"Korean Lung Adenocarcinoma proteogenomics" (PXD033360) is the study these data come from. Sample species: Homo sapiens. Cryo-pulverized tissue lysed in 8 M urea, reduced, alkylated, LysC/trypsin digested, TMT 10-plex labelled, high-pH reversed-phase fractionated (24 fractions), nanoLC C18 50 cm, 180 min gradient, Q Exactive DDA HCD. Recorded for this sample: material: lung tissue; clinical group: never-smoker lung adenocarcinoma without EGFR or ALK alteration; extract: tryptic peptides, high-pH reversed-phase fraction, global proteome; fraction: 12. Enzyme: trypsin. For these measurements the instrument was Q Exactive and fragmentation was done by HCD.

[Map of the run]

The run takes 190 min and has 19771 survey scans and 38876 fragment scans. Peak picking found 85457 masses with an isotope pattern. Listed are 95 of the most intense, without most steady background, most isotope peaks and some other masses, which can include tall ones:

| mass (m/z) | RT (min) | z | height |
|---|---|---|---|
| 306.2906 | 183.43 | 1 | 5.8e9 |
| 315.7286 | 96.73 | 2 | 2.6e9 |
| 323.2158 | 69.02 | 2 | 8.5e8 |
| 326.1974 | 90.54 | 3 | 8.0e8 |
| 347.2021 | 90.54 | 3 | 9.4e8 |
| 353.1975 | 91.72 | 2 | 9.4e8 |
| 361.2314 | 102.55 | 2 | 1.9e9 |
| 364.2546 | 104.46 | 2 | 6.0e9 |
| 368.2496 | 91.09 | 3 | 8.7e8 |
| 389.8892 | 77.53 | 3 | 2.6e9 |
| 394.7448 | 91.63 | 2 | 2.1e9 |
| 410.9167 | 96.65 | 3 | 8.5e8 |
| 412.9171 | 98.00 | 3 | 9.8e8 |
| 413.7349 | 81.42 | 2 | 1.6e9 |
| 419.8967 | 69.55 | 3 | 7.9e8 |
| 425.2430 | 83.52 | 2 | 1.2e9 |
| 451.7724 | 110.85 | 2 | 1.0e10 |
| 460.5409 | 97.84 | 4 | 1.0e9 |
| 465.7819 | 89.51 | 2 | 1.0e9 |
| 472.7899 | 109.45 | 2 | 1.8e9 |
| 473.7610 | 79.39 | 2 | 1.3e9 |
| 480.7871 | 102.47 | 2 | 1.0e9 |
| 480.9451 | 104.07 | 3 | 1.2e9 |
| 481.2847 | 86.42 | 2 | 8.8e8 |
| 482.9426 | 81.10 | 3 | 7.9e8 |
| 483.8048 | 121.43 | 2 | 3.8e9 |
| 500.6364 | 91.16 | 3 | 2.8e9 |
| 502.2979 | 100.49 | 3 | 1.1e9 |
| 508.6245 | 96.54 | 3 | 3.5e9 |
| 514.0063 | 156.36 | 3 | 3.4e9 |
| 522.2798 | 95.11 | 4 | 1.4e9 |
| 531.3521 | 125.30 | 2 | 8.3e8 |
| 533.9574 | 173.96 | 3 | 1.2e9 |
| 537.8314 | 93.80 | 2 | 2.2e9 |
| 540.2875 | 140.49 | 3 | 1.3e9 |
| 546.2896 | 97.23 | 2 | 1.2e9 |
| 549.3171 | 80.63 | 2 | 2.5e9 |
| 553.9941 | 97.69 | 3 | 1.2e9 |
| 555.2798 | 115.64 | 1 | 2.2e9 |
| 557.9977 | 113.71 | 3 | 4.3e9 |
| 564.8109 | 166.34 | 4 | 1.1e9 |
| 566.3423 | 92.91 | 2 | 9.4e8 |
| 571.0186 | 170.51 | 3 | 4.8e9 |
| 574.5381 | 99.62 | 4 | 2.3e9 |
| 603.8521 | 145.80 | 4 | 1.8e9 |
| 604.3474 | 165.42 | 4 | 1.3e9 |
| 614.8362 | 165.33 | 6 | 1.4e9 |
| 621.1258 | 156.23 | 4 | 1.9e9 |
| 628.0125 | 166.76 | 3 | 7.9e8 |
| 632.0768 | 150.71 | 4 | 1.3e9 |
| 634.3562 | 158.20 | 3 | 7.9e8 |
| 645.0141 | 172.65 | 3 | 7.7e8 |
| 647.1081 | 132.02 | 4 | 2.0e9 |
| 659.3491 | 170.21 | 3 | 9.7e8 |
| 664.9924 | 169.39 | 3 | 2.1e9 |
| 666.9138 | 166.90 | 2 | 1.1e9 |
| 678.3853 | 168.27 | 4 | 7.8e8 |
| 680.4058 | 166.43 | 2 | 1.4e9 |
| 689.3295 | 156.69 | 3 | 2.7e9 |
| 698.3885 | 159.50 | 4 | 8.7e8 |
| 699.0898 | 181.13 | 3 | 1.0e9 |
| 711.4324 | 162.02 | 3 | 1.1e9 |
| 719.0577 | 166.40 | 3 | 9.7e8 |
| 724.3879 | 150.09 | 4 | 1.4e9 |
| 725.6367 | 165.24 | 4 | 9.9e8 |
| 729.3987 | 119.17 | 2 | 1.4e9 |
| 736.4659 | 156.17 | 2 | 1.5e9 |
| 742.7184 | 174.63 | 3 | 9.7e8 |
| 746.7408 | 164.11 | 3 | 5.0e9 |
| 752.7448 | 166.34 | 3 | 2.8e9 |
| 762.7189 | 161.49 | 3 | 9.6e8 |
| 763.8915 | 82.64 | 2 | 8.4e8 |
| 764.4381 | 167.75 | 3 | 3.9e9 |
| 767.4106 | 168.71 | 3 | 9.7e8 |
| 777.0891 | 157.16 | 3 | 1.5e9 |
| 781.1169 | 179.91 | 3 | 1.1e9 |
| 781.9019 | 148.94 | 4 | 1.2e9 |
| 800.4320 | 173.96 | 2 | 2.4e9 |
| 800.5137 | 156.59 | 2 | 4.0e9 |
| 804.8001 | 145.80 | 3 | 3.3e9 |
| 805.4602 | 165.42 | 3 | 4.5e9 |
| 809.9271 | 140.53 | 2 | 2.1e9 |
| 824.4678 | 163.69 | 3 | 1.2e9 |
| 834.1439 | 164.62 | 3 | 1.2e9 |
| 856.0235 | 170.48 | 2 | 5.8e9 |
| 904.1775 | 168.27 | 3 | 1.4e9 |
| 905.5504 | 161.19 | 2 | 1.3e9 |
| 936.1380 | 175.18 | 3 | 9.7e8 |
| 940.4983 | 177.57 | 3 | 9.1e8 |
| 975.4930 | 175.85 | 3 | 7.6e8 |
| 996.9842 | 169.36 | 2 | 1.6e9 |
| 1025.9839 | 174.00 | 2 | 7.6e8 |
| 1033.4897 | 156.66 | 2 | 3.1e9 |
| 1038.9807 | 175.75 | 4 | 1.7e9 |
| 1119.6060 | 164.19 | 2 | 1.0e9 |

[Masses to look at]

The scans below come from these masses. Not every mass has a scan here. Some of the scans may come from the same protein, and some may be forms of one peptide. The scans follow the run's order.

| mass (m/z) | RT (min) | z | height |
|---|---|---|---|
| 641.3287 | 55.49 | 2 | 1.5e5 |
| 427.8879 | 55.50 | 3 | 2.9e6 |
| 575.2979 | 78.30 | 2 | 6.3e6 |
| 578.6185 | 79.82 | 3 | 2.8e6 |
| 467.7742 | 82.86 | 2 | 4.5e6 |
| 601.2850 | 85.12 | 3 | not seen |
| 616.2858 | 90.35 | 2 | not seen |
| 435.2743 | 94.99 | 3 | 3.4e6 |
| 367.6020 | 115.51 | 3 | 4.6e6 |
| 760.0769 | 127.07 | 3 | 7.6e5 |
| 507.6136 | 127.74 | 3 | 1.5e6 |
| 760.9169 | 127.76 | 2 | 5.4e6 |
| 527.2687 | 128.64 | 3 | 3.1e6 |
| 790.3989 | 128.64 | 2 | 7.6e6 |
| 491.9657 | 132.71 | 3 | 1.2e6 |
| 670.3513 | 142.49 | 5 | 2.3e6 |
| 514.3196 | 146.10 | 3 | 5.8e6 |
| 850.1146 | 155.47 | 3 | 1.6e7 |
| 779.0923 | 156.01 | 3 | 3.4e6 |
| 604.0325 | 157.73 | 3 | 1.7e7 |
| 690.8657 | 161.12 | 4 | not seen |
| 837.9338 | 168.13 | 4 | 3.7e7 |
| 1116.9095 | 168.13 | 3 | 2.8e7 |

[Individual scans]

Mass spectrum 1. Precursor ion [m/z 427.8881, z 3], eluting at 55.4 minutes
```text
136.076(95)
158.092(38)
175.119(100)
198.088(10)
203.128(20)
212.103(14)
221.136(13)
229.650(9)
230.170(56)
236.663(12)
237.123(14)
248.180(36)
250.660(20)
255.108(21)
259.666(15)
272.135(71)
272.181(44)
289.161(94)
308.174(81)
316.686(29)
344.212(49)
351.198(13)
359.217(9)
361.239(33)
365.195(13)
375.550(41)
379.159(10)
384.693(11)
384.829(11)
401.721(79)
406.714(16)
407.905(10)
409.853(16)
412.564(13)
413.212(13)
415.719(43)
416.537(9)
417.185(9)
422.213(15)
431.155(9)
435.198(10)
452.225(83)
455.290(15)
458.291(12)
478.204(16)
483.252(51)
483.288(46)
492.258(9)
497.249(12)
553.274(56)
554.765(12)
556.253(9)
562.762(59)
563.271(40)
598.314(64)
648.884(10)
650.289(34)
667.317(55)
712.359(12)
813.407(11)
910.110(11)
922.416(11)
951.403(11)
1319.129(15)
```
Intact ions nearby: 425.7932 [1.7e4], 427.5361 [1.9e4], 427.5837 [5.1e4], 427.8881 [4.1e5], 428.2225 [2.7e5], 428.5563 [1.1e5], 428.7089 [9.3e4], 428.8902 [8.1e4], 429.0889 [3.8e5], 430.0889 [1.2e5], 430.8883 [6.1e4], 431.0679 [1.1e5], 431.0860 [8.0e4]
Peak labels: y1 +R 175.12 | y2 +N 289.16 | y3 +Y 452.23 | y4 +T 553.27 | y5 +N 667.32 | b1 +[TMT6plex]-N 344.21 | b2^2 +R 250.66 | b3^2 +D 308.17 | b4^2 +N 365.20 | b5^2 +T 415.72 | b6^2 +Y 497.25 | y1-NH3 158.09 | y2-NH3 272.14 | y3-NH3 435.20 | y5-NH3 650.29 | b2-NH3 483.29 | b3-NH3 598.31 | b4-NH3 712.36 | b5-NH3 813.41 | b5-H2O^2 406.71 | prec-NH3^3 422.21 | NTY internal 379.16 | Y immonium 136.08 | whole tag 230.17
Likeliest peptide: [TMT6plex]-NRDNTYNR [99%]

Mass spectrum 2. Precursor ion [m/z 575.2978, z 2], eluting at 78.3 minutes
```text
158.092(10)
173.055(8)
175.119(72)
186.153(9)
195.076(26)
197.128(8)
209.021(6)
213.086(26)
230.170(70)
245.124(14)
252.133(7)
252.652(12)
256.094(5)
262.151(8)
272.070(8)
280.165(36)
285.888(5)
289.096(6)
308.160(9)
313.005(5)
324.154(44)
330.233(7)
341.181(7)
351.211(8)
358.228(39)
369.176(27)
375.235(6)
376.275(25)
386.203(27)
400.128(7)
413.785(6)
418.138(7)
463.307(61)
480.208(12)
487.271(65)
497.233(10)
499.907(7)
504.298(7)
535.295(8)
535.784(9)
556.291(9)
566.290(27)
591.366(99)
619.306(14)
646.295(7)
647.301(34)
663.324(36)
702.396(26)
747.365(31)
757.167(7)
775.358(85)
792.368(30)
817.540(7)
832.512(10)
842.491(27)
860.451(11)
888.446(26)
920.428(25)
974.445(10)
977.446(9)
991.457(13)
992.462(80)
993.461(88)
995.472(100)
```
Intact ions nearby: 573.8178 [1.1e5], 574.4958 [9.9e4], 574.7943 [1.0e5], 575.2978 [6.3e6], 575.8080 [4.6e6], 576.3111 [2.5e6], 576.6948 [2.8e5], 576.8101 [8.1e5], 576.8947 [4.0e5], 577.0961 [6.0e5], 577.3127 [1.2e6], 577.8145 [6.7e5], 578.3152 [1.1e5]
Peak labels: y1 +R 175.12 | y2 +S 262.15 | y3 +L 375.24 | y5 +C[Carbamidomethyl]Q 663.32 | y6 +E 792.37 | b1 +[TMT6plex]-Q 358.23 | b2 +E 487.27 | b3 +C[Carbamidomethyl] 647.30 | b4 +Q 775.36 | b5 +L 888.45 | y1-NH3 158.09 | y2-NH3 245.12 | y5-NH3 646.30 | a1 330.23 | a3 619.31 | a4 747.37 | a5 860.45 | prec-H2O^2 566.29 | EC[Carbamidomethyl]Q-H2O internal 400.13 | EC[Carbamidomethyl]Q internal 418.14 | whole tag 230.17
Likeliest peptide: [TMT6plex]-QEC[Carbamidomethyl]QLSR [99%]

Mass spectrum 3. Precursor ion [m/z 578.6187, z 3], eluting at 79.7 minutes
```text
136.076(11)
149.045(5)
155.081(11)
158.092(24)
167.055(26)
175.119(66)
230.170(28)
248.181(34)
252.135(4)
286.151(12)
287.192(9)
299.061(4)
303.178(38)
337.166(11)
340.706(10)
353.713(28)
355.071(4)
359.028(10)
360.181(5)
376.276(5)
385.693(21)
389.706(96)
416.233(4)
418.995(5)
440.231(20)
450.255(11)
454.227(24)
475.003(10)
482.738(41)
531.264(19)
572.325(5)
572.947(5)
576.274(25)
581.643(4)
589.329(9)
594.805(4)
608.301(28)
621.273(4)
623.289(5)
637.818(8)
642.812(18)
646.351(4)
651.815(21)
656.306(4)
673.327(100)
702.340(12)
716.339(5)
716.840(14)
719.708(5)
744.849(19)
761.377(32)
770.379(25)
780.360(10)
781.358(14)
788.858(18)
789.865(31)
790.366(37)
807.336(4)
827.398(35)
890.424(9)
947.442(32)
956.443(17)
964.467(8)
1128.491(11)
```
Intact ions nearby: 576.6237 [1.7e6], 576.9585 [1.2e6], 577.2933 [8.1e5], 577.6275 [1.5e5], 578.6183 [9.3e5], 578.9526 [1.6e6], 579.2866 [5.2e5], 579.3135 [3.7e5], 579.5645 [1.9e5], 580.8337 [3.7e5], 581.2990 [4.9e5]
Peak labels: y1 +R 175.12 | y3 +GA 303.18 | y6 +GSE 576.27 | y7 +P 673.33 | y7^2 337.17 | y8 +P 770.38 | y8^2 385.69 | y9 +G 827.40 | y10 +E 956.44 | y12 +GD 1128.49 | b1 +[TMT6plex]-G 287.19 | b2 +Y 450.26 | b5^2 +RGD 389.71 | b6^2 +E 454.23 | b7 +G 964.47 | b7^2 482.74 | b8^2 +P 531.26 | b10^2 +PG 608.30 | b11^2 +S 651.82 | b12^2 +E 716.34 | b13^2 +G 744.85 | b14^2 +A 780.36 | y1-NH3 158.09 | y3-NH3 286.15 | b3-NH3 589.33 | b4-NH3 646.35 | b5-NH3 761.38 | b6-NH3 890.42 | b7-NH3 947.44 | prec-NH3^3 572.95 | GP internal 155.08 | GPP internal 252.14 | Y immonium 136.08 | whole tag 230.17
Likeliest peptide: [TMT6plex]-GYRGDEGPPGSEGAR [99%]

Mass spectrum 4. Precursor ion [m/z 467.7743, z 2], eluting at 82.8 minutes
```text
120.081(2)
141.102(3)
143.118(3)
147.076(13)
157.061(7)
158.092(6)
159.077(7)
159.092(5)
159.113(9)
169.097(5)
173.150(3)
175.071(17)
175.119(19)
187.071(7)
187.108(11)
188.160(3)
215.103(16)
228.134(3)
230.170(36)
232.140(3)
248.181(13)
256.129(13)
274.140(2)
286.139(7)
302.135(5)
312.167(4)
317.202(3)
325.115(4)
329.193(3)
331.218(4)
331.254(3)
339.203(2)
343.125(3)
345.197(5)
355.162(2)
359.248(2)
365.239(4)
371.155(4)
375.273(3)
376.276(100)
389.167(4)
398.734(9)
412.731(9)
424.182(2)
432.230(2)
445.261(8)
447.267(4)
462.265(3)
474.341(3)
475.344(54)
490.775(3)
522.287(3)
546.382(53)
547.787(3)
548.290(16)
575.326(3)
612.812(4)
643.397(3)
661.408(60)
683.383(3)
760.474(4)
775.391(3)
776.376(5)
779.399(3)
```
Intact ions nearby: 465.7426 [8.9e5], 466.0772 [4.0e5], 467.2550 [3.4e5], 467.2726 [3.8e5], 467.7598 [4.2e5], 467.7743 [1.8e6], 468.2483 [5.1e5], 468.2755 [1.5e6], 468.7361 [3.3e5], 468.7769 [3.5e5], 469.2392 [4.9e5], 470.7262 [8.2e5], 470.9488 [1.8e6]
Peak labels: y1 +K[TMT6plex] 376.28 | y2 +V 475.34 | y3 +A 546.38 | y4 +D 661.41 | y5 +V 760.47 | b2 +SS 175.07 | b3 +V 274.14 | b4 +D 389.17 | y1-NH3 359.25 | y4-H2O 643.40 | b2-H2O 157.06 | b3-H2O 256.13 | b4-H2O 371.16 | a2 147.08 | DA-CO internal 159.08 | SV-CO internal 159.11 | SV-H2O internal 169.10 | DA internal 187.07 | SV internal 187.11 | VD internal 215.10 | VDA internal 286.14 | SVD internal 302.14 | whole tag 230.17
Likeliest peptide: SSVDAVK[TMT6plex] [98%]

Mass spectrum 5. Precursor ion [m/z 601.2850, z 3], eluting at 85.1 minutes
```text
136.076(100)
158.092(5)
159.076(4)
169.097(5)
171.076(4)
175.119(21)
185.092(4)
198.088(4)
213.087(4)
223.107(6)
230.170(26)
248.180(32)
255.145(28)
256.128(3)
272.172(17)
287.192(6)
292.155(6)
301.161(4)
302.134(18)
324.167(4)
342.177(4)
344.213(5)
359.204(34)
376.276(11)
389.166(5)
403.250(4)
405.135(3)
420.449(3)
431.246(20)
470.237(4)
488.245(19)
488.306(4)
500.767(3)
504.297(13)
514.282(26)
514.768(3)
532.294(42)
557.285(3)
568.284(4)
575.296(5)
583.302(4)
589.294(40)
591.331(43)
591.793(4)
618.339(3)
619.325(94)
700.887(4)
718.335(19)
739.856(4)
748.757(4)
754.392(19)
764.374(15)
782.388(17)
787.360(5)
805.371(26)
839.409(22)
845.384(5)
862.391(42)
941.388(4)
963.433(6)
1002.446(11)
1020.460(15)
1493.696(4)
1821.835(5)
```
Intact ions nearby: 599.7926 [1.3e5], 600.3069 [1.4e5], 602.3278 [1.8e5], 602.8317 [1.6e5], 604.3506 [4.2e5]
Peak labels: y1 +R 175.12 | y2 +P 272.17 | y3 +S 359.20 | y4 +E 488.25 | y5 +T 589.29 | y6 +E 718.34 | y7 +S 805.37 | y8 +G 862.39 | y9 +T 963.43 | y10 +G 1020.46 | b1 +[TMT6plex]-G 287.19 | b2 +G 344.21 | b3 +S 431.25 | b4 +T 532.29 | b5 +S 619.33 | b6 +Y 782.39 | b7 +G 839.41 | y1-NH3 158.09 | y2-NH3 255.15 | y3-NH3 342.18 | y4-H2O 470.24 | y7-H2O 787.36 | y10-H2O 1002.45 | b4-H2O 514.28 | b6-H2O 764.37 | a3 403.25 | a4 504.30 | a5 591.33 | a6 754.39 | GT internal 159.08 | SP internal 185.09 | Y immonium 136.08 | whole tag 230.17
Likeliest peptide: [TMT6plex]-GGSTSYGTGSETESPR [99%]

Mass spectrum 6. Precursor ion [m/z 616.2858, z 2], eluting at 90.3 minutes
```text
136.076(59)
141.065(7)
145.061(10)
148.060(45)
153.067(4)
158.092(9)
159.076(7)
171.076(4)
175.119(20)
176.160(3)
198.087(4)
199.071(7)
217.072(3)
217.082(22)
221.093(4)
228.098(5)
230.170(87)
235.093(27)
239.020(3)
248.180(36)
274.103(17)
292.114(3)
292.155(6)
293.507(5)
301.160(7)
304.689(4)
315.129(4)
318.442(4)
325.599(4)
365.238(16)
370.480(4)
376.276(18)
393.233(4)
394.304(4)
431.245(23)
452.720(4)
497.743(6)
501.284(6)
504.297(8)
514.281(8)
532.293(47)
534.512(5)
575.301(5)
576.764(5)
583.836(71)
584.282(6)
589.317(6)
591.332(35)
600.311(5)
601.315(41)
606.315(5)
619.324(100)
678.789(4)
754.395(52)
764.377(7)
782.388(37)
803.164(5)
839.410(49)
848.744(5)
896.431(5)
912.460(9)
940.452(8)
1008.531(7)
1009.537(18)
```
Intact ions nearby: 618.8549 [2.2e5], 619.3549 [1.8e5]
Relative to scan 5, the neutral mass is about 570.28 Da lighter. Shared peaks include that scan's b3, b4, b5, b6 and b7. Shifted by that mass: that scan's y6 to 148.06 (y1 here), y7 to 235.09 (y2 here), y8 to 292.11 (y3 here).
Peak labels: y1 +E 148.06 | y2 +S 235.09 | y3 +G 292.11 | b3 +[TMT6plex]-GGS 431.25 | b4 +T 532.29 | b5 +S 619.32 | b6 +Y 782.39 | b7 +G 839.41 | b8 +T 940.45 | y2-H2O 217.08 | y3-H2O 274.10 | b4-H2O 514.28 | b5-H2O 601.32 | b6-H2O 764.38 | a4 504.30 | a5 591.33 | a6 754.40 | a8 912.46 | GT-H2O internal 141.07 | GS internal 145.06 | GT internal 159.08 | YG internal 221.09 | Y immonium 136.08 | whole tag 230.17
Likeliest peptide: [TMT6plex]-GGSTSYGTGSE [99%]

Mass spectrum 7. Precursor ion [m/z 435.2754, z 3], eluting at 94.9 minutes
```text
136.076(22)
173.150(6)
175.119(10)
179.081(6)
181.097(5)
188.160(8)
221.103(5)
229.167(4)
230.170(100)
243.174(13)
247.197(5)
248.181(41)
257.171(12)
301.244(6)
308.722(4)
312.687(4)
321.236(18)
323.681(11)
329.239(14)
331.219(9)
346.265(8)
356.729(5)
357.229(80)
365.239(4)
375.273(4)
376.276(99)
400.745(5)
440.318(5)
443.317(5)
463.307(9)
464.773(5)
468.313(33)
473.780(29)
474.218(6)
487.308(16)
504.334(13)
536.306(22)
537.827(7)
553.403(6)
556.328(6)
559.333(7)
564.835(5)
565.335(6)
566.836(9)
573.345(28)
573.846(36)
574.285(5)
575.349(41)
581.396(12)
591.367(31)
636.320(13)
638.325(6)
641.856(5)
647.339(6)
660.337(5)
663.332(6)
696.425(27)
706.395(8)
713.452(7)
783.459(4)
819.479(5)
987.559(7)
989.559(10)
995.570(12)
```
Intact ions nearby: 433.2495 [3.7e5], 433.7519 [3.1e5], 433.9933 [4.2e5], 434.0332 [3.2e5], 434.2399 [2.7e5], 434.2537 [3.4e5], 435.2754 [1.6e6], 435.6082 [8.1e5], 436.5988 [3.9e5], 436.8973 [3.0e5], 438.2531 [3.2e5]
Peak labels: y1 +K[TMT6plex] 376.28 | y2 +Q 504.33 | y3 +S 591.37 | y4 +D 706.40 | y5 +L 819.48 | b1 +[TMT6plex]-V 329.24 | b2^2 +R 243.17 | b4 +LD 713.45 | b4^2 357.23 | b5^2 +S 400.75 | b6^2 +Q 464.77 | y2-NH3 487.31 | b2-NH3 468.31 | b3-NH3 581.40 | b4-NH3 696.43 | b5-NH3 783.46 | a1 301.24 | whole tag 230.17
Likeliest peptide: [TMT6plex]-VRLDSQK[TMT6plex] [99%]

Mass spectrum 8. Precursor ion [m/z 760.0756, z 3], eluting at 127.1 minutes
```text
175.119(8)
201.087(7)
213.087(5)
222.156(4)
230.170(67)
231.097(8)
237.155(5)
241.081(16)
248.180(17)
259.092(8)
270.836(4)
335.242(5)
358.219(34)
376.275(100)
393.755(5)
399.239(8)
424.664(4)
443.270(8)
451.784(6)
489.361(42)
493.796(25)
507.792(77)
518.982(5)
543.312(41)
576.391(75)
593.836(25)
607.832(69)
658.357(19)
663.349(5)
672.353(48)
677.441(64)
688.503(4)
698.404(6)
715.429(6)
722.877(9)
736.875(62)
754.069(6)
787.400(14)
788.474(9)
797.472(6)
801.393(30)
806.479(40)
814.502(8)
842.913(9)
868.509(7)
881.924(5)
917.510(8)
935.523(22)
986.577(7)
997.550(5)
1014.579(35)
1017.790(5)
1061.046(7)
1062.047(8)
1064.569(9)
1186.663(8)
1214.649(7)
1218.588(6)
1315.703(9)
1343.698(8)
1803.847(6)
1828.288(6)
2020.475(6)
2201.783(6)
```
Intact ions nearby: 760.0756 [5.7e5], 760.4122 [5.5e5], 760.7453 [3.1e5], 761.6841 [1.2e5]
Peak labels: y1 +K[TMT6plex] 376.28 | y2 +I 489.36 | y3 +S 576.39 | y4 +T 677.44 | y5 +E 806.48 | y6 +E 935.52 | y7 +E 1064.57 | b2^2 +[TMT6plex]-SR 237.16 | b4 +LE 715.43 | b4^2 358.22 | b5 +V 814.50 | b6^2 +A 443.27 | b7 +E 1014.58 | b7^2 507.79 | b8^2 +A 543.31 | b9 +E 1214.65 | b9^2 607.83 | b10 +E 1343.70 | b10^2 672.35 | b11^2 +E 736.88 | b12^2 +E 801.39 | y5-H2O 788.47 | y6-H2O 917.51 | b4-NH3 698.40 | b5-NH3 797.47 | b5-NH3^2 399.24 | b6-NH3 868.51 | b7-NH3 997.55 | b10-H2O^2 663.35 | b13-H2O^2 842.91 | a7 986.58 | a9 1186.66 | a10 1315.70 | prec-H2O^3 754.07 | AE internal 201.09 | ET-H2O internal 213.09 | ET internal 231.10 | EE-H2O internal 241.08 | EE internal 259.09 | whole tag 230.17
Likeliest peptide: [TMT6plex]-SRLEVAEAEEEETSIK[TMT6plex] [99%]

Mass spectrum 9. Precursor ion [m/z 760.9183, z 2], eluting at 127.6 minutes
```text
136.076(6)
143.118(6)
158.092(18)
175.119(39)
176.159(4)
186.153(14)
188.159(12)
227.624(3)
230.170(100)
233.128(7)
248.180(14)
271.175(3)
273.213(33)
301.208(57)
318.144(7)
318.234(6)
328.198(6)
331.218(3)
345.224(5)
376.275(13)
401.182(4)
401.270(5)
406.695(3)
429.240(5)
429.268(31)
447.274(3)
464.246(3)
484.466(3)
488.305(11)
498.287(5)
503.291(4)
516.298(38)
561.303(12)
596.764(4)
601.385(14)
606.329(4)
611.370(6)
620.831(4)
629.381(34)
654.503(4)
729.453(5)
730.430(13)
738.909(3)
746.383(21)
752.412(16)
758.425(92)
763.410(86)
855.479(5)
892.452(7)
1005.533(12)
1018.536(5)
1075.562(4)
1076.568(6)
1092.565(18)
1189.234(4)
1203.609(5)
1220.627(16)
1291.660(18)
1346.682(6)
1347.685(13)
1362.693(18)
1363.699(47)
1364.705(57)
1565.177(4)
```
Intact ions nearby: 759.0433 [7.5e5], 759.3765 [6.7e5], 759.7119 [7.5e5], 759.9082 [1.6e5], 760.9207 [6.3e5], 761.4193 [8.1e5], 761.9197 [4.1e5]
Peak labels: y1 +R 175.12 | y3 +GL 345.22 | y5 +GT 503.29 | y7 +PY 763.41 | y8 +E 892.45 | y9 +L 1005.53 | y10 +S 1092.57 | y11 +Q 1220.63 | b1 +[TMT6plex]-A 301.21 | b2 +Q 429.27 | b3 +S 516.30 | b4 +L 629.38 | b5 +E 758.43 | b6 +P 855.48 | b7 +Y 1018.54 | b8 +G 1075.56 | y1-NH3 158.09 | y2-NH3 271.18 | y3-NH3 328.20 | y7-NH3 746.38 | y11-NH3 1203.61 | b3-H2O 498.29 | b4-H2O 611.37 | a1 273.21 | a2 401.27 | a3 488.31 | a4 601.39 | a5 730.43 | PYG internal 318.14 | Y immonium 136.08 | whole tag 230.17 | b8 isotope 1076.57
Likeliest peptide: [TMT6plex]-AQSLEPYGTGLR [99%]

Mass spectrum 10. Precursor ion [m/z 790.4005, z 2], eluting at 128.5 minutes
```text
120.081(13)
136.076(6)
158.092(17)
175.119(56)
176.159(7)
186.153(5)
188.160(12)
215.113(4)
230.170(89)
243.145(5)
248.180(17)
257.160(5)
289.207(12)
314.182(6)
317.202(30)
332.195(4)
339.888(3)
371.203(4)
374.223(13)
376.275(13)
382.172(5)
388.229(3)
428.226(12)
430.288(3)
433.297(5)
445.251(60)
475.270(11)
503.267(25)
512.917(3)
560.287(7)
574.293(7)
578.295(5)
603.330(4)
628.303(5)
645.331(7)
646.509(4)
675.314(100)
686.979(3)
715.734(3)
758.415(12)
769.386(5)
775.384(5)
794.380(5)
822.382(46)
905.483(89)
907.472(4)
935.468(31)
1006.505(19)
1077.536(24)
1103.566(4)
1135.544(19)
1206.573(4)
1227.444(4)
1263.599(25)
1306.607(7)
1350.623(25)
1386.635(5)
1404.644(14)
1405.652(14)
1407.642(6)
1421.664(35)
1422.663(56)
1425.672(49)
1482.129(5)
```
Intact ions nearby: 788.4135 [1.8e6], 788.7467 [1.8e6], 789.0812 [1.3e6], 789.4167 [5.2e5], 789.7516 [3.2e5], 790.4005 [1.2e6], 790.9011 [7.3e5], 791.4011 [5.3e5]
Peak labels: y1 +R 175.12 | y4 +GGV 388.23 | y5 +G 445.25 | y6 +E 574.29 | y7 +A 645.33 | y8 +L 758.42 | y9 +F 905.48 | y11 +GD 1077.54 | y12 +E 1206.57 | y13 +G 1263.60 | b1 +[TMT6plex]-S 317.20 | b2 +G 374.22 | b3 +E 503.27 | b4 +G 560.29 | b5 +D 675.31 | b6 +F 822.38 | b7 +L 935.47 | b8 +A 1006.51 | b9 +E 1135.54 | b12 +GGG 1306.61 | y1-NH3 158.09 | y2-NH3 257.16 | y3-NH3 314.18 | y4-NH3 371.20 | y5-NH3 428.23 | y7-NH3 628.30 | a1 289.21 | a3 475.27 | a7 907.47 | FLA internal 332.20 | F immonium 120.08 | whole tag 230.17
Likeliest peptide: [TMT6plex]-SGEGDFLAEGGGVR [99%]

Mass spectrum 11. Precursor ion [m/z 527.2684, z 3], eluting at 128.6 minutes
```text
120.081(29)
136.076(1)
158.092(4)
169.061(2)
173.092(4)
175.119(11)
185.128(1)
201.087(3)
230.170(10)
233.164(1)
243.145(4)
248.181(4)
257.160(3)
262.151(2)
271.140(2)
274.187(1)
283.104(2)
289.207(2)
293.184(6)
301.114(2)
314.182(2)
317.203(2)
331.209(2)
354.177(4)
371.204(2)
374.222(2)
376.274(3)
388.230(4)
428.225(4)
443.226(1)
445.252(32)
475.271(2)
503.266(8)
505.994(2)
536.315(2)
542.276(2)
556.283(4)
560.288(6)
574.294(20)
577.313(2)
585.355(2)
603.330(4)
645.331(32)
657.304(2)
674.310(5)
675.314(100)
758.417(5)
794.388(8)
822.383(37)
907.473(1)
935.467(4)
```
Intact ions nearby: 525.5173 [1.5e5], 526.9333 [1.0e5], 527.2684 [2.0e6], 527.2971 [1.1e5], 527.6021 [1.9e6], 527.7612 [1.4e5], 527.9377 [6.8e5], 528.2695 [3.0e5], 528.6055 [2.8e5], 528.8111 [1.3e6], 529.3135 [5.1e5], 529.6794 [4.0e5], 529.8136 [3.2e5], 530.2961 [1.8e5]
Same neutral mass as scan 10, in a different charge state and at about the same time. The peaks in common include that scan's b6, b7, y1, y4, y5, y6, y7 and y8.
Peak labels: y1 +R 175.12 | y2 +V 274.19 | y3 +G 331.21 | y4 +G 388.23 | y5 +G 445.25 | y6 +E 574.29 | y7 +A 645.33 | y8 +L 758.42 | b1 +[TMT6plex]-S 317.20 | b2 +G 374.22 | b3 +E 503.27 | b4 +G 560.29 | b5 +D 675.31 | b6 +F 822.38 | b7 +L 935.47 | y1-NH3 158.09 | y2-NH3 257.16 | y3-NH3 314.18 | y4-NH3 371.20 | y5-NH3 428.23 | y6-H2O 556.28 | b4-H2O 542.28 | b5-H2O 657.30 | a1 289.21 | a3 475.27 | a6 794.39 | a7 907.47 | AE-CO internal 173.09 | LA internal 185.13 | AE internal 201.09 | GGGV internal 271.14 | EGGG internal 301.11 | F immonium 120.08 | whole tag 230.17
Likeliest peptide: [TMT6plex]-SGEGDFLAEGGGVR [99%]

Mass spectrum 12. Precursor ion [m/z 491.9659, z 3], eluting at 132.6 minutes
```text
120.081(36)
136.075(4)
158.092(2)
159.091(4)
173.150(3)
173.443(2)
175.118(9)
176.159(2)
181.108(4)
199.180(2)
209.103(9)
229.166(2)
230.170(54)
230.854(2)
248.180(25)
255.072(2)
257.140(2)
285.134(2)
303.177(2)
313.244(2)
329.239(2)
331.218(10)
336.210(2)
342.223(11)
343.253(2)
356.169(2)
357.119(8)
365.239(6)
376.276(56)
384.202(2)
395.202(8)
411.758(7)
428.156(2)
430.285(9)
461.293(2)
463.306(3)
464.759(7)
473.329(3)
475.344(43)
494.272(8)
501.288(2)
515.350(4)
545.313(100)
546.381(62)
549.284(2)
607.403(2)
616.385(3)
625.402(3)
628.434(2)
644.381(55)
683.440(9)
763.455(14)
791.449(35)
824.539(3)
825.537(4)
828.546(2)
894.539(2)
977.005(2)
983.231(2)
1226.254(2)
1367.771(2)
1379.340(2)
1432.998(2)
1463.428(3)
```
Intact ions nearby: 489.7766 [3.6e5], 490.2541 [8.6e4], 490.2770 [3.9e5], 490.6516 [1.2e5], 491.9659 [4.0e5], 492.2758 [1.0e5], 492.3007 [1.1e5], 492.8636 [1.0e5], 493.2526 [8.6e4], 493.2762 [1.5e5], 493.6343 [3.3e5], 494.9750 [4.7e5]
Peak labels: y1 +K[TMT6plex] 376.28 | y2 +V 475.34 | y3 +A 546.38 | y4 +H 683.44 | y4^2 342.22 | b1 +[TMT6plex]-T 331.22 | b2 +V 430.29 | b3 +D 545.31 | b4 +V 644.38 | b5 +F 791.45 | b6^2 +H 464.76 | a4 616.39 | a5 763.46 | HA-CO internal 181.11 | HA internal 209.10 | FH-CO internal 257.14 | FH internal 285.13 | FHA internal 356.17 | VFH internal 384.20 | F immonium 120.08 | whole tag 230.17
Likeliest peptide: [TMT6plex]-TVDVFHAVK[TMT6plex] [99%]

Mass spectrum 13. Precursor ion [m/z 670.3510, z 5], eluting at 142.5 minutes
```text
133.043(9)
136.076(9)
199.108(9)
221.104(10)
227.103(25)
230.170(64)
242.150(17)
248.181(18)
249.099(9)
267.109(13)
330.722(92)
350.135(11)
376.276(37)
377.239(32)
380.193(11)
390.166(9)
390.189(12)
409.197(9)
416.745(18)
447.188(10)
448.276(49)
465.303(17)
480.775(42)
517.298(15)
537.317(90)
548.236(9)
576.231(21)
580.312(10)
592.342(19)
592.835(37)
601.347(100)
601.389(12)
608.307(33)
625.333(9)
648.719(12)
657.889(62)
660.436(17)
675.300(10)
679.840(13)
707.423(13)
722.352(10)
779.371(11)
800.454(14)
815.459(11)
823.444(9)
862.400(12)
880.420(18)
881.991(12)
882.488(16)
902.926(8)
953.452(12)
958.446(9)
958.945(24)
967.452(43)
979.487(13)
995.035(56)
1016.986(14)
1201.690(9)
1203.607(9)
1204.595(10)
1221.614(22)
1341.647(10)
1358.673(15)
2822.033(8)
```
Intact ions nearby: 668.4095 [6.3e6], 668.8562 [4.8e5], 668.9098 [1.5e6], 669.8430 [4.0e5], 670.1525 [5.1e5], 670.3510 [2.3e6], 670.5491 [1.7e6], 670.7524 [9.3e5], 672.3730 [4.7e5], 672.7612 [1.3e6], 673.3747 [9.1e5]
Peak labels: y1 +K[TMT6plex] 376.28 | y3 +QR 660.44 | y3^2 330.72 | y5^2 +GD 416.75 | y6^2 +Q 480.78 | y7^2 +L 537.32 | y8 +Q 1201.69 | y8^2 601.35 | y9^2 +I 657.89 | y10^2 +V 707.42 | y12^2 +GE 800.45 | y13^2 +Y 881.99 | y15^2 +PE 995.04 | b1 +[TMT6plex]-F 377.24 | b2 +A 448.28 | b3 +C[Carbamidomethyl] 608.31 | b4 +N 722.35 | b5 +G 779.37 | b6 +T 880.42 | b7 +V 979.49 | b9 +IE 1221.61 | b10 +H 1358.67 | b10^2 679.84 | b14^2 902.93 | b15^2 +E 967.45 | b16^2 +V 1016.99 | y5-NH3 815.46 | y8-H2O^2 592.34 | y8-NH3^2 592.84 | b9-H2O 1203.61 | b9-NH3 1204.60 | b10-NH3 1341.65 | b15-H2O^2 958.45 | b15-NH3^2 958.95 | a3 580.31 | PE-CO internal 199.11 | PE internal 227.10 | IQ internal 242.15 | EH-H2O internal 249.10 | EH internal 267.11 | EYG internal 350.14 | IEH internal 380.19 | PEY internal 390.17 | PEYG internal 447.19 | PEYGE internal 576.23 | PEYGEV internal 675.30 | C(cam) immonium 133.04 | Y immonium 136.08 | whole tag 230.17 | y13^2 isotope 882.49
Likeliest peptide: [TMT6plex]-FAC[Carbamidomethyl]NGTVIEHPEYGEVIQLQGDQRK[TMT6plex] at M+1 [99%]

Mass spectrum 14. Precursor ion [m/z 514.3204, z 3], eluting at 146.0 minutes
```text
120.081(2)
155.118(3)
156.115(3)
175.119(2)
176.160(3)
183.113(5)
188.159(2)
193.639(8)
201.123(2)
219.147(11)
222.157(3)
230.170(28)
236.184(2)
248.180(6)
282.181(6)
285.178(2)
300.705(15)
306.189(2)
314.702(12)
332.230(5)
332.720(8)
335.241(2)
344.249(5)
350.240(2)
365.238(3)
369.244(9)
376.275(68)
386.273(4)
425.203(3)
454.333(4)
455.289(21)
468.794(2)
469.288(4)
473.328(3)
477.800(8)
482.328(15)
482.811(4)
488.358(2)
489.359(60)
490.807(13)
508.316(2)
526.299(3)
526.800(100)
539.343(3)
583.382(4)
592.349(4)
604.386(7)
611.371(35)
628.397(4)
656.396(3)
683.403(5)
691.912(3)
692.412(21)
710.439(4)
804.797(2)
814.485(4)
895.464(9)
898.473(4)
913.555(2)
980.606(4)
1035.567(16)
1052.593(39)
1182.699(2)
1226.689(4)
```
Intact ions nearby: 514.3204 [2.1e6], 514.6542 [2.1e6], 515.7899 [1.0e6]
Peak labels: y1 +K[TMT6plex] 376.28 | y2 +I 489.36 | y3 +D 604.39 | y5 +D[Dehydrated]I 814.49 | y6 +V 913.56 | b1 +[TMT6plex]-R 386.27 | b1^2 193.64 | b3 +LE 628.40 | b3^2 314.70 | b6^2 +VD[Dehydrated]I 469.29 | b7 +D 1052.59 | b7^2 526.80 | b2-NH3 482.33 | b3-NH3 611.37 | b3-NH3^2 306.19 | b4-NH3 710.44 | b7-NH3 1035.57 | prec-H2O^3 508.32 | VD[Dehydrated]ID internal 425.20 | whole tag 230.17
Likeliest peptide: [TMT6plex]-RLEVD[Dehydrated]IDIK[TMT6plex] [85%]

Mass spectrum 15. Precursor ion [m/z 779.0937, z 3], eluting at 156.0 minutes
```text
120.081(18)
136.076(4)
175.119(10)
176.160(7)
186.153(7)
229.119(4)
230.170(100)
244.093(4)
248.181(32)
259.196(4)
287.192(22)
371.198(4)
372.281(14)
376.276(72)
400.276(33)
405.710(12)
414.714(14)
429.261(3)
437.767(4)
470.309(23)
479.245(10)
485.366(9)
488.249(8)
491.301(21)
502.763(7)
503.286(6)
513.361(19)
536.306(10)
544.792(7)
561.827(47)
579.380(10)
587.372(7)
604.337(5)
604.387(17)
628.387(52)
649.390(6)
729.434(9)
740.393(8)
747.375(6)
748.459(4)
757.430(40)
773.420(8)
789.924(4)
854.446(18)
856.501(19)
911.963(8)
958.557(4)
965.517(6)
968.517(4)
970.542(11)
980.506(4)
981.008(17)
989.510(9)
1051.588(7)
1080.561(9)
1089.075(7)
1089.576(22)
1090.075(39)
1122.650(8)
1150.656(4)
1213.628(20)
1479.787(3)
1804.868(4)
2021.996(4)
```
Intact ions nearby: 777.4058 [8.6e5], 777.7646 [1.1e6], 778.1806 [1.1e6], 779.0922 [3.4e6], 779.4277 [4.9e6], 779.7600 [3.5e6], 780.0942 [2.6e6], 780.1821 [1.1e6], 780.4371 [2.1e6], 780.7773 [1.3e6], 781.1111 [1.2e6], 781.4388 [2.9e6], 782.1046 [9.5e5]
Peak labels: y1 +K[TMT6plex] 376.28 | y2 +N[Deamidated] 491.30 | y3 +I 604.39 | y5^2 +NR 437.77 | y7 +FT 1122.65 | y7^2 561.83 | y10 +NQD 1479.79 | y10^2 740.39 | y11^2 +V 789.92 | y12^2 +E 854.45 | y13^2 +D 911.96 | b1 +[TMT6plex]-G 287.19 | b2 +L 400.28 | b3 +I 513.36 | b4 +D 628.39 | b5 +E 757.43 | b6 +V 856.50 | b7 +N 970.54 | b9 +QD 1213.63 | b15^2 980.51 | y5-NH3^2 429.26 | y6-NH3 958.56 | a1 259.20 | a2 372.28 | a3 485.37 | a5 729.43 | prec-NH3^3 773.42 | ID internal 229.12 | QD internal 244.09 | F immonium 120.08 | whole tag 230.17
Likeliest peptide: [TMT6plex]-GLIDEVNQDFTNRIN[Deamidated]K[TMT6plex] [99%]

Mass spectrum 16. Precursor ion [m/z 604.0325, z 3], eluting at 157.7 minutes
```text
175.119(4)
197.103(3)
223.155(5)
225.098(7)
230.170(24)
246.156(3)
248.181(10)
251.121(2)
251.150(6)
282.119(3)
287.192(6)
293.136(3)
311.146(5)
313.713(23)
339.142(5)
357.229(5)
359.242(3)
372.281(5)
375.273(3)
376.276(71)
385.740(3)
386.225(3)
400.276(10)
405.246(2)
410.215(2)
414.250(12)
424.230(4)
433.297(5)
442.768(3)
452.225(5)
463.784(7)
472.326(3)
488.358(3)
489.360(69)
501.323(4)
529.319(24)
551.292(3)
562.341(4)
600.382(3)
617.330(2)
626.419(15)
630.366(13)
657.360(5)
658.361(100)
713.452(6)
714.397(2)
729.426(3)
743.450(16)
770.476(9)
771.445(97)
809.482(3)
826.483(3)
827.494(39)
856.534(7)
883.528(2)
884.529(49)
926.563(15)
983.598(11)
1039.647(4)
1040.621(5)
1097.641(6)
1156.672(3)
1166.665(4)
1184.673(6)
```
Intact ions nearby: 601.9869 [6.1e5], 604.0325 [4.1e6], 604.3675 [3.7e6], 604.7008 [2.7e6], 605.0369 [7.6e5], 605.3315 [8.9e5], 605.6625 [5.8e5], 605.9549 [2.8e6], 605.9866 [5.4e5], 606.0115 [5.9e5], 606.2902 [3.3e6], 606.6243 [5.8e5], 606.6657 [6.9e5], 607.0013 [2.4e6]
Peak labels: y1 +K[TMT6plex] 376.28 | y2 +L 489.36 | y3 +H 626.42 | y3^2 313.71 | y4 +S 713.45 | y4^2 357.23 | y5 +G 770.48 | y5^2 385.74 | y6 +G 827.49 | y6^2 414.25 | y7 +V 926.56 | y7^2 463.78 | y8 +L 1039.65 | b1 +[TMT6plex]-G 287.19 | b2 +L 400.28 | b3 +E 529.32 | b4 +Q[Deamidated] 658.36 | b5 +L 771.45 | b6 +L 884.53 | b7 +V 983.60 | b8 +G 1040.62 | b9 +G 1097.64 | b10 +S 1184.67 | y6-H2O 809.48 | y6-H2O^2 405.25 | b10-H2O 1166.67 | a2 372.28 | a3 501.32 | a4 630.37 | a5 743.45 | a6 856.53 | a10 1156.67 | SH-CO internal 197.10 | HL-CO internal 223.16 | SH internal 225.10 | HL internal 251.15 | GSH internal 282.12 | GGSH internal 339.14 | whole tag 230.17
Likeliest peptide: [TMT6plex]-GLEQ[Deamidated]LLVGGSHLK[TMT6plex] [99%]

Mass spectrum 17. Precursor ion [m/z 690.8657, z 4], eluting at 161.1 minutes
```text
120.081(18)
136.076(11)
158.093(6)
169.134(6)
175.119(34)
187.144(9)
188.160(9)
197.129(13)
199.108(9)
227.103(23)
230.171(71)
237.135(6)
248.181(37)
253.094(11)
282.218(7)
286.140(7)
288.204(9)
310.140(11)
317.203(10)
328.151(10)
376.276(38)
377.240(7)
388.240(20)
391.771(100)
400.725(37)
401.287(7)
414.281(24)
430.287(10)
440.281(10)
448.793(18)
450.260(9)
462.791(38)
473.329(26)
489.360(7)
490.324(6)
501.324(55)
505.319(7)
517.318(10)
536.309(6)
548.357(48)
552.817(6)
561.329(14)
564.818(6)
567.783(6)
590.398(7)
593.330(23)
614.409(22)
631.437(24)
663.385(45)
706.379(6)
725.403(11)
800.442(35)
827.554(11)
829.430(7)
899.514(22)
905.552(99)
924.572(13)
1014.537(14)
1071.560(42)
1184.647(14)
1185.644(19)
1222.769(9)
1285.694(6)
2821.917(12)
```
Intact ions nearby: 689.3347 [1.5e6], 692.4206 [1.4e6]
Peak labels: y1 +R 175.12 | y2 +L 288.20 | y3 +L 401.29 | y4 +F 548.36 | y5 +D 663.39 | y6 +H 800.44 | y6^2 400.73 | y7 +V 899.51 | y7^2 450.26 | y8 +D 1014.54 | y9 +G 1071.56 | y10 +L 1184.65 | y11 +T 1285.69 | b2 +[TMT6plex]-TG 388.24 | b3 +I 501.32 | b4 +L 614.41 | y1-NH3 158.09 | b7-CH4SO 924.57 | a3 473.33 | LGD internal 286.14 | PET-H2O internal 310.14 | PET internal 328.15 | F immonium 120.08 | whole tag 230.17 | y10 isotope 1185.64
Likeliest peptide: [TMT6plex]-TGILM[Oxidation]LNM[Oxidation]GGPETLGDVHDFLLR [90%]

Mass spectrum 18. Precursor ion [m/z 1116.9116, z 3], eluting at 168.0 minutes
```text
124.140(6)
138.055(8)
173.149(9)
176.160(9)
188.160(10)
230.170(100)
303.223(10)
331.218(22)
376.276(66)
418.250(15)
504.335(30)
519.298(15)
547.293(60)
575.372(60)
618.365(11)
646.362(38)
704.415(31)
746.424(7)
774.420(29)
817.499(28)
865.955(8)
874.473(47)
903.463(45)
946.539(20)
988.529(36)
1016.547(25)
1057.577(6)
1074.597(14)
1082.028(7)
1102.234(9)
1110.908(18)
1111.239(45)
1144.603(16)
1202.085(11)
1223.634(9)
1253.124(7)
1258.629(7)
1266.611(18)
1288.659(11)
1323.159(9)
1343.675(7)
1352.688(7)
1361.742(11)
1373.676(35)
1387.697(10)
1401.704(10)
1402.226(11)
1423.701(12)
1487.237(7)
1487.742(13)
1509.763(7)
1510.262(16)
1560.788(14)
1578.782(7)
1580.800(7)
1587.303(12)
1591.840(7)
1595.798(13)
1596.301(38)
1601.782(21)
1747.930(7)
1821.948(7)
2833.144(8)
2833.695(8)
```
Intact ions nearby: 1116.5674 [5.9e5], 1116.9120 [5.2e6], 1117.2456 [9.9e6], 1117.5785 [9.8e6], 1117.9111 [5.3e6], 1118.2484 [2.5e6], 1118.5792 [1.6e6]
Peak labels: y1 +K[TMT6plex] 376.28 | y2 +Q 504.34 | y3 +A 575.37 | y4 +E 704.42 | y5 +L 817.50 | y6 +E 946.54 | y7 +Q 1074.60 | y10 +SSL 1361.74 | y12 +ET 1591.84 | y13 +R 1747.93 | y13^2 874.47 | y15^2 +LD 988.53 | y19^2 1223.63 | y24^2 1509.76 | b1 +[TMT6plex]-T 331.22 | b2 +S 418.25 | b3 +E 547.29 | b4 +V 646.36 | b5 +Q 774.42 | b6 +E 903.46 | b7 +L 1016.55 | b8 +Q 1144.60 | b10 +ND 1373.68 | b12 +LD 1601.78 | b19^2 1202.09 | b20^2 +E 1266.61 | b21^2 +L 1323.16 | b24^2 +EAQ 1487.24 | y7-NH3 1057.58 | y13-NH3^2 865.96 | y21-NH3^2 1343.68 | a1 303.22 | a3 519.30 | a4 618.37 | a5 746.42 | prec-H2O^3 1110.91 | prec-NH3^3 1111.24 | whole tag 230.17 | b24^2 isotope 1487.74 | y24^2 isotope 1510.26
Likeliest peptide: [TMT6plex]-TSEVQELQNDLDRETSSLQELEAQK[TMT6plex] [99%]

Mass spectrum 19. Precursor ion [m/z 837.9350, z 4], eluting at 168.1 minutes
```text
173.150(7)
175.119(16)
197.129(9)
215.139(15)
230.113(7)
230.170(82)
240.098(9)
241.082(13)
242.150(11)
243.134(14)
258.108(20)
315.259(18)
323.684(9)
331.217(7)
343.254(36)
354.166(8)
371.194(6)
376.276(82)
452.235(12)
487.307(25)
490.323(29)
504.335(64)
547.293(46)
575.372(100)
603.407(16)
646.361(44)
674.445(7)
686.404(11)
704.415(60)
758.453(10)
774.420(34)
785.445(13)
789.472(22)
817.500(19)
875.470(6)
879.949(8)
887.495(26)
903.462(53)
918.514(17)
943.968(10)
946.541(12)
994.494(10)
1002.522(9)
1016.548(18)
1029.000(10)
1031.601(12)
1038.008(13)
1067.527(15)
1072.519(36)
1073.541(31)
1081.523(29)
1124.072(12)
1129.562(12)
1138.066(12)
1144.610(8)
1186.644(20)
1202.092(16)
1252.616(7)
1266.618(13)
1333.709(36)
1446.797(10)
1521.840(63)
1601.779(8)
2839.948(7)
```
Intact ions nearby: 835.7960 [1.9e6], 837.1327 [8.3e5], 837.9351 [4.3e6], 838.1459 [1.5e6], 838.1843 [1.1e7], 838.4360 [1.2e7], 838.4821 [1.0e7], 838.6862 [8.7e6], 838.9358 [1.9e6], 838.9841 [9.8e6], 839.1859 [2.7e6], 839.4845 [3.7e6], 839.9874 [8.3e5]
Same neutral mass as scan 18, in a different charge state and at about the same time. The peaks in common include that scan's b19^2, b20^2, y1, y2, y3, y4, y5 and y6.
Peak labels: y1 +K[TMT6plex] 376.28 | y2 +Q 504.34 | y3 +A 575.37 | y4 +E 704.42 | y5 +L 817.50 | y6 +E 946.54 | b1 +[TMT6plex]-T 331.22 | b3 +SE 547.29 | b4 +V 646.36 | b5 +Q 774.42 | b6 +E 903.46 | b7 +L 1016.55 | b8 +Q 1144.61 | b12 1601.78 | b14^2 +RE 943.97 | b15^2 +T 994.49 | b16^2 +S 1038.01 | b17^2 +S 1081.52 | b18^2 +L 1138.07 | b19^2 +Q 1202.09 | b20^2 +E 1266.62 | y2-NH3 487.31 | y4-H2O 686.40 | b16-H2O^2 1029.00 | b17-H2O^2 1072.52 | b18-NH3^2 1129.56 | a6 875.47 | EL-CO internal 215.14 | QE-CO internal 230.11 | QE-H2O internal 240.10 | LQ internal 242.15 | EL internal 243.13 | QE internal 258.11 | QEL internal 371.19 | whole tag 230.17
Likeliest peptide: [TMT6plex]-TSEVQELQNDLDRETSSLQELEAQK[TMT6plex] [99%]

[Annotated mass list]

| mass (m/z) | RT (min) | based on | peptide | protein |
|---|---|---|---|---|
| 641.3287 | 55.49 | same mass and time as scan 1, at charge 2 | [TMT6plex]-NRDNTYNR | FGA |
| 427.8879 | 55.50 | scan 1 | [TMT6plex]-NRDNTYNR | FGA |
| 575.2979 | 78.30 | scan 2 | [TMT6plex]-QEC[Carbamidomethyl]QLSR | KANK2 |
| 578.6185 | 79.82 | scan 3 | [TMT6plex]-GYRGDEGPPGSEGAR | COL6A1 |
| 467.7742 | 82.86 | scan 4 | SSVDAVK[TMT6plex] | COL6A1 |
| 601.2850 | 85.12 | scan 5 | [TMT6plex]-GGSTSYGTGSETESPR | FGA |
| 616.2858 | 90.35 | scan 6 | [TMT6plex]-GGSTSYGTGSE | FGA |
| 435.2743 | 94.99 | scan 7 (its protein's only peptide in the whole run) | [TMT6plex]-VRLDSQK[TMT6plex] | RPS9 (rests on one peptide) |
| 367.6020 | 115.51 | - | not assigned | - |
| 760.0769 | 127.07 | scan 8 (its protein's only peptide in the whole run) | [TMT6plex]-SRLEVAEAEEEETSIK[TMT6plex] | WDR46 (rests on one peptide) |
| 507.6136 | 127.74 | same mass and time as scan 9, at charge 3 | [TMT6plex]-AQSLEPYGTGLR | KANK2 |
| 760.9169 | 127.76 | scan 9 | [TMT6plex]-AQSLEPYGTGLR | KANK2 |
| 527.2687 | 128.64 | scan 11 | [TMT6plex]-SGEGDFLAEGGGVR | FGA |
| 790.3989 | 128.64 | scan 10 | [TMT6plex]-SGEGDFLAEGGGVR | FGA |
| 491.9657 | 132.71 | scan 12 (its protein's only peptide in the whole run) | [TMT6plex]-TVDVFHAVK[TMT6plex] | PTPRM (rests on one peptide) |
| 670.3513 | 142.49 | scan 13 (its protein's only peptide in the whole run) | [TMT6plex]-FAC[Carbamidomethyl]NGTVIEHPEYGEVIQLQGDQRK[TMT6plex] at M+1 | EIF1B (or a close relative) (rests on one peptide) |
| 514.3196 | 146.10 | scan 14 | [TMT6plex]-RLEVD[Dehydrated]IDIK[TMT6plex] | FGA |
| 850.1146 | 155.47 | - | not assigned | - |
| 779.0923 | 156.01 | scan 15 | [TMT6plex]-GLIDEVNQDFTNRIN[Deamidated]K[TMT6plex] | FGA |
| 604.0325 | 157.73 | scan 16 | [TMT6plex]-GLEQ[Deamidated]LLVGGSHLK[TMT6plex] | COL6A1 |
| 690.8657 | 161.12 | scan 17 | [TMT6plex]-TGILM[Oxidation]LNM[Oxidation]GGPETLGDVHDFLLR | FECH |
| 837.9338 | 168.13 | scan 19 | [TMT6plex]-TSEVQELQNDLDRETSSLQELEAQK[TMT6plex] | EPS15L1 |
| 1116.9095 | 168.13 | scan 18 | [TMT6plex]-TSEVQELQNDLDRETSSLQELEAQK[TMT6plex] | EPS15L1 |

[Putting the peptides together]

- Scans 1, 5, 6, 10, 11, 14 and 15: 6 peptides of Fibrinogen alpha chain (FGA, P02671). These scans cover residues 22-35, 72-87, 122-129, 168-176 and 272-287 of its 866 residues.
- Scans 2 and 9: 2 peptides of KN motif and ankyrin repeat domain-containing protein 2 (KANK2, Q63ZY3). These scans cover residues 354-365 and 560-566 of its 851 residues.
- Scans 3, 4 and 16: 3 peptides of Collagen alpha-1(VI) chain (COL6A1, P12109). These scans cover residues 115-121, 136-148 and 476-490 of its 1028 residues.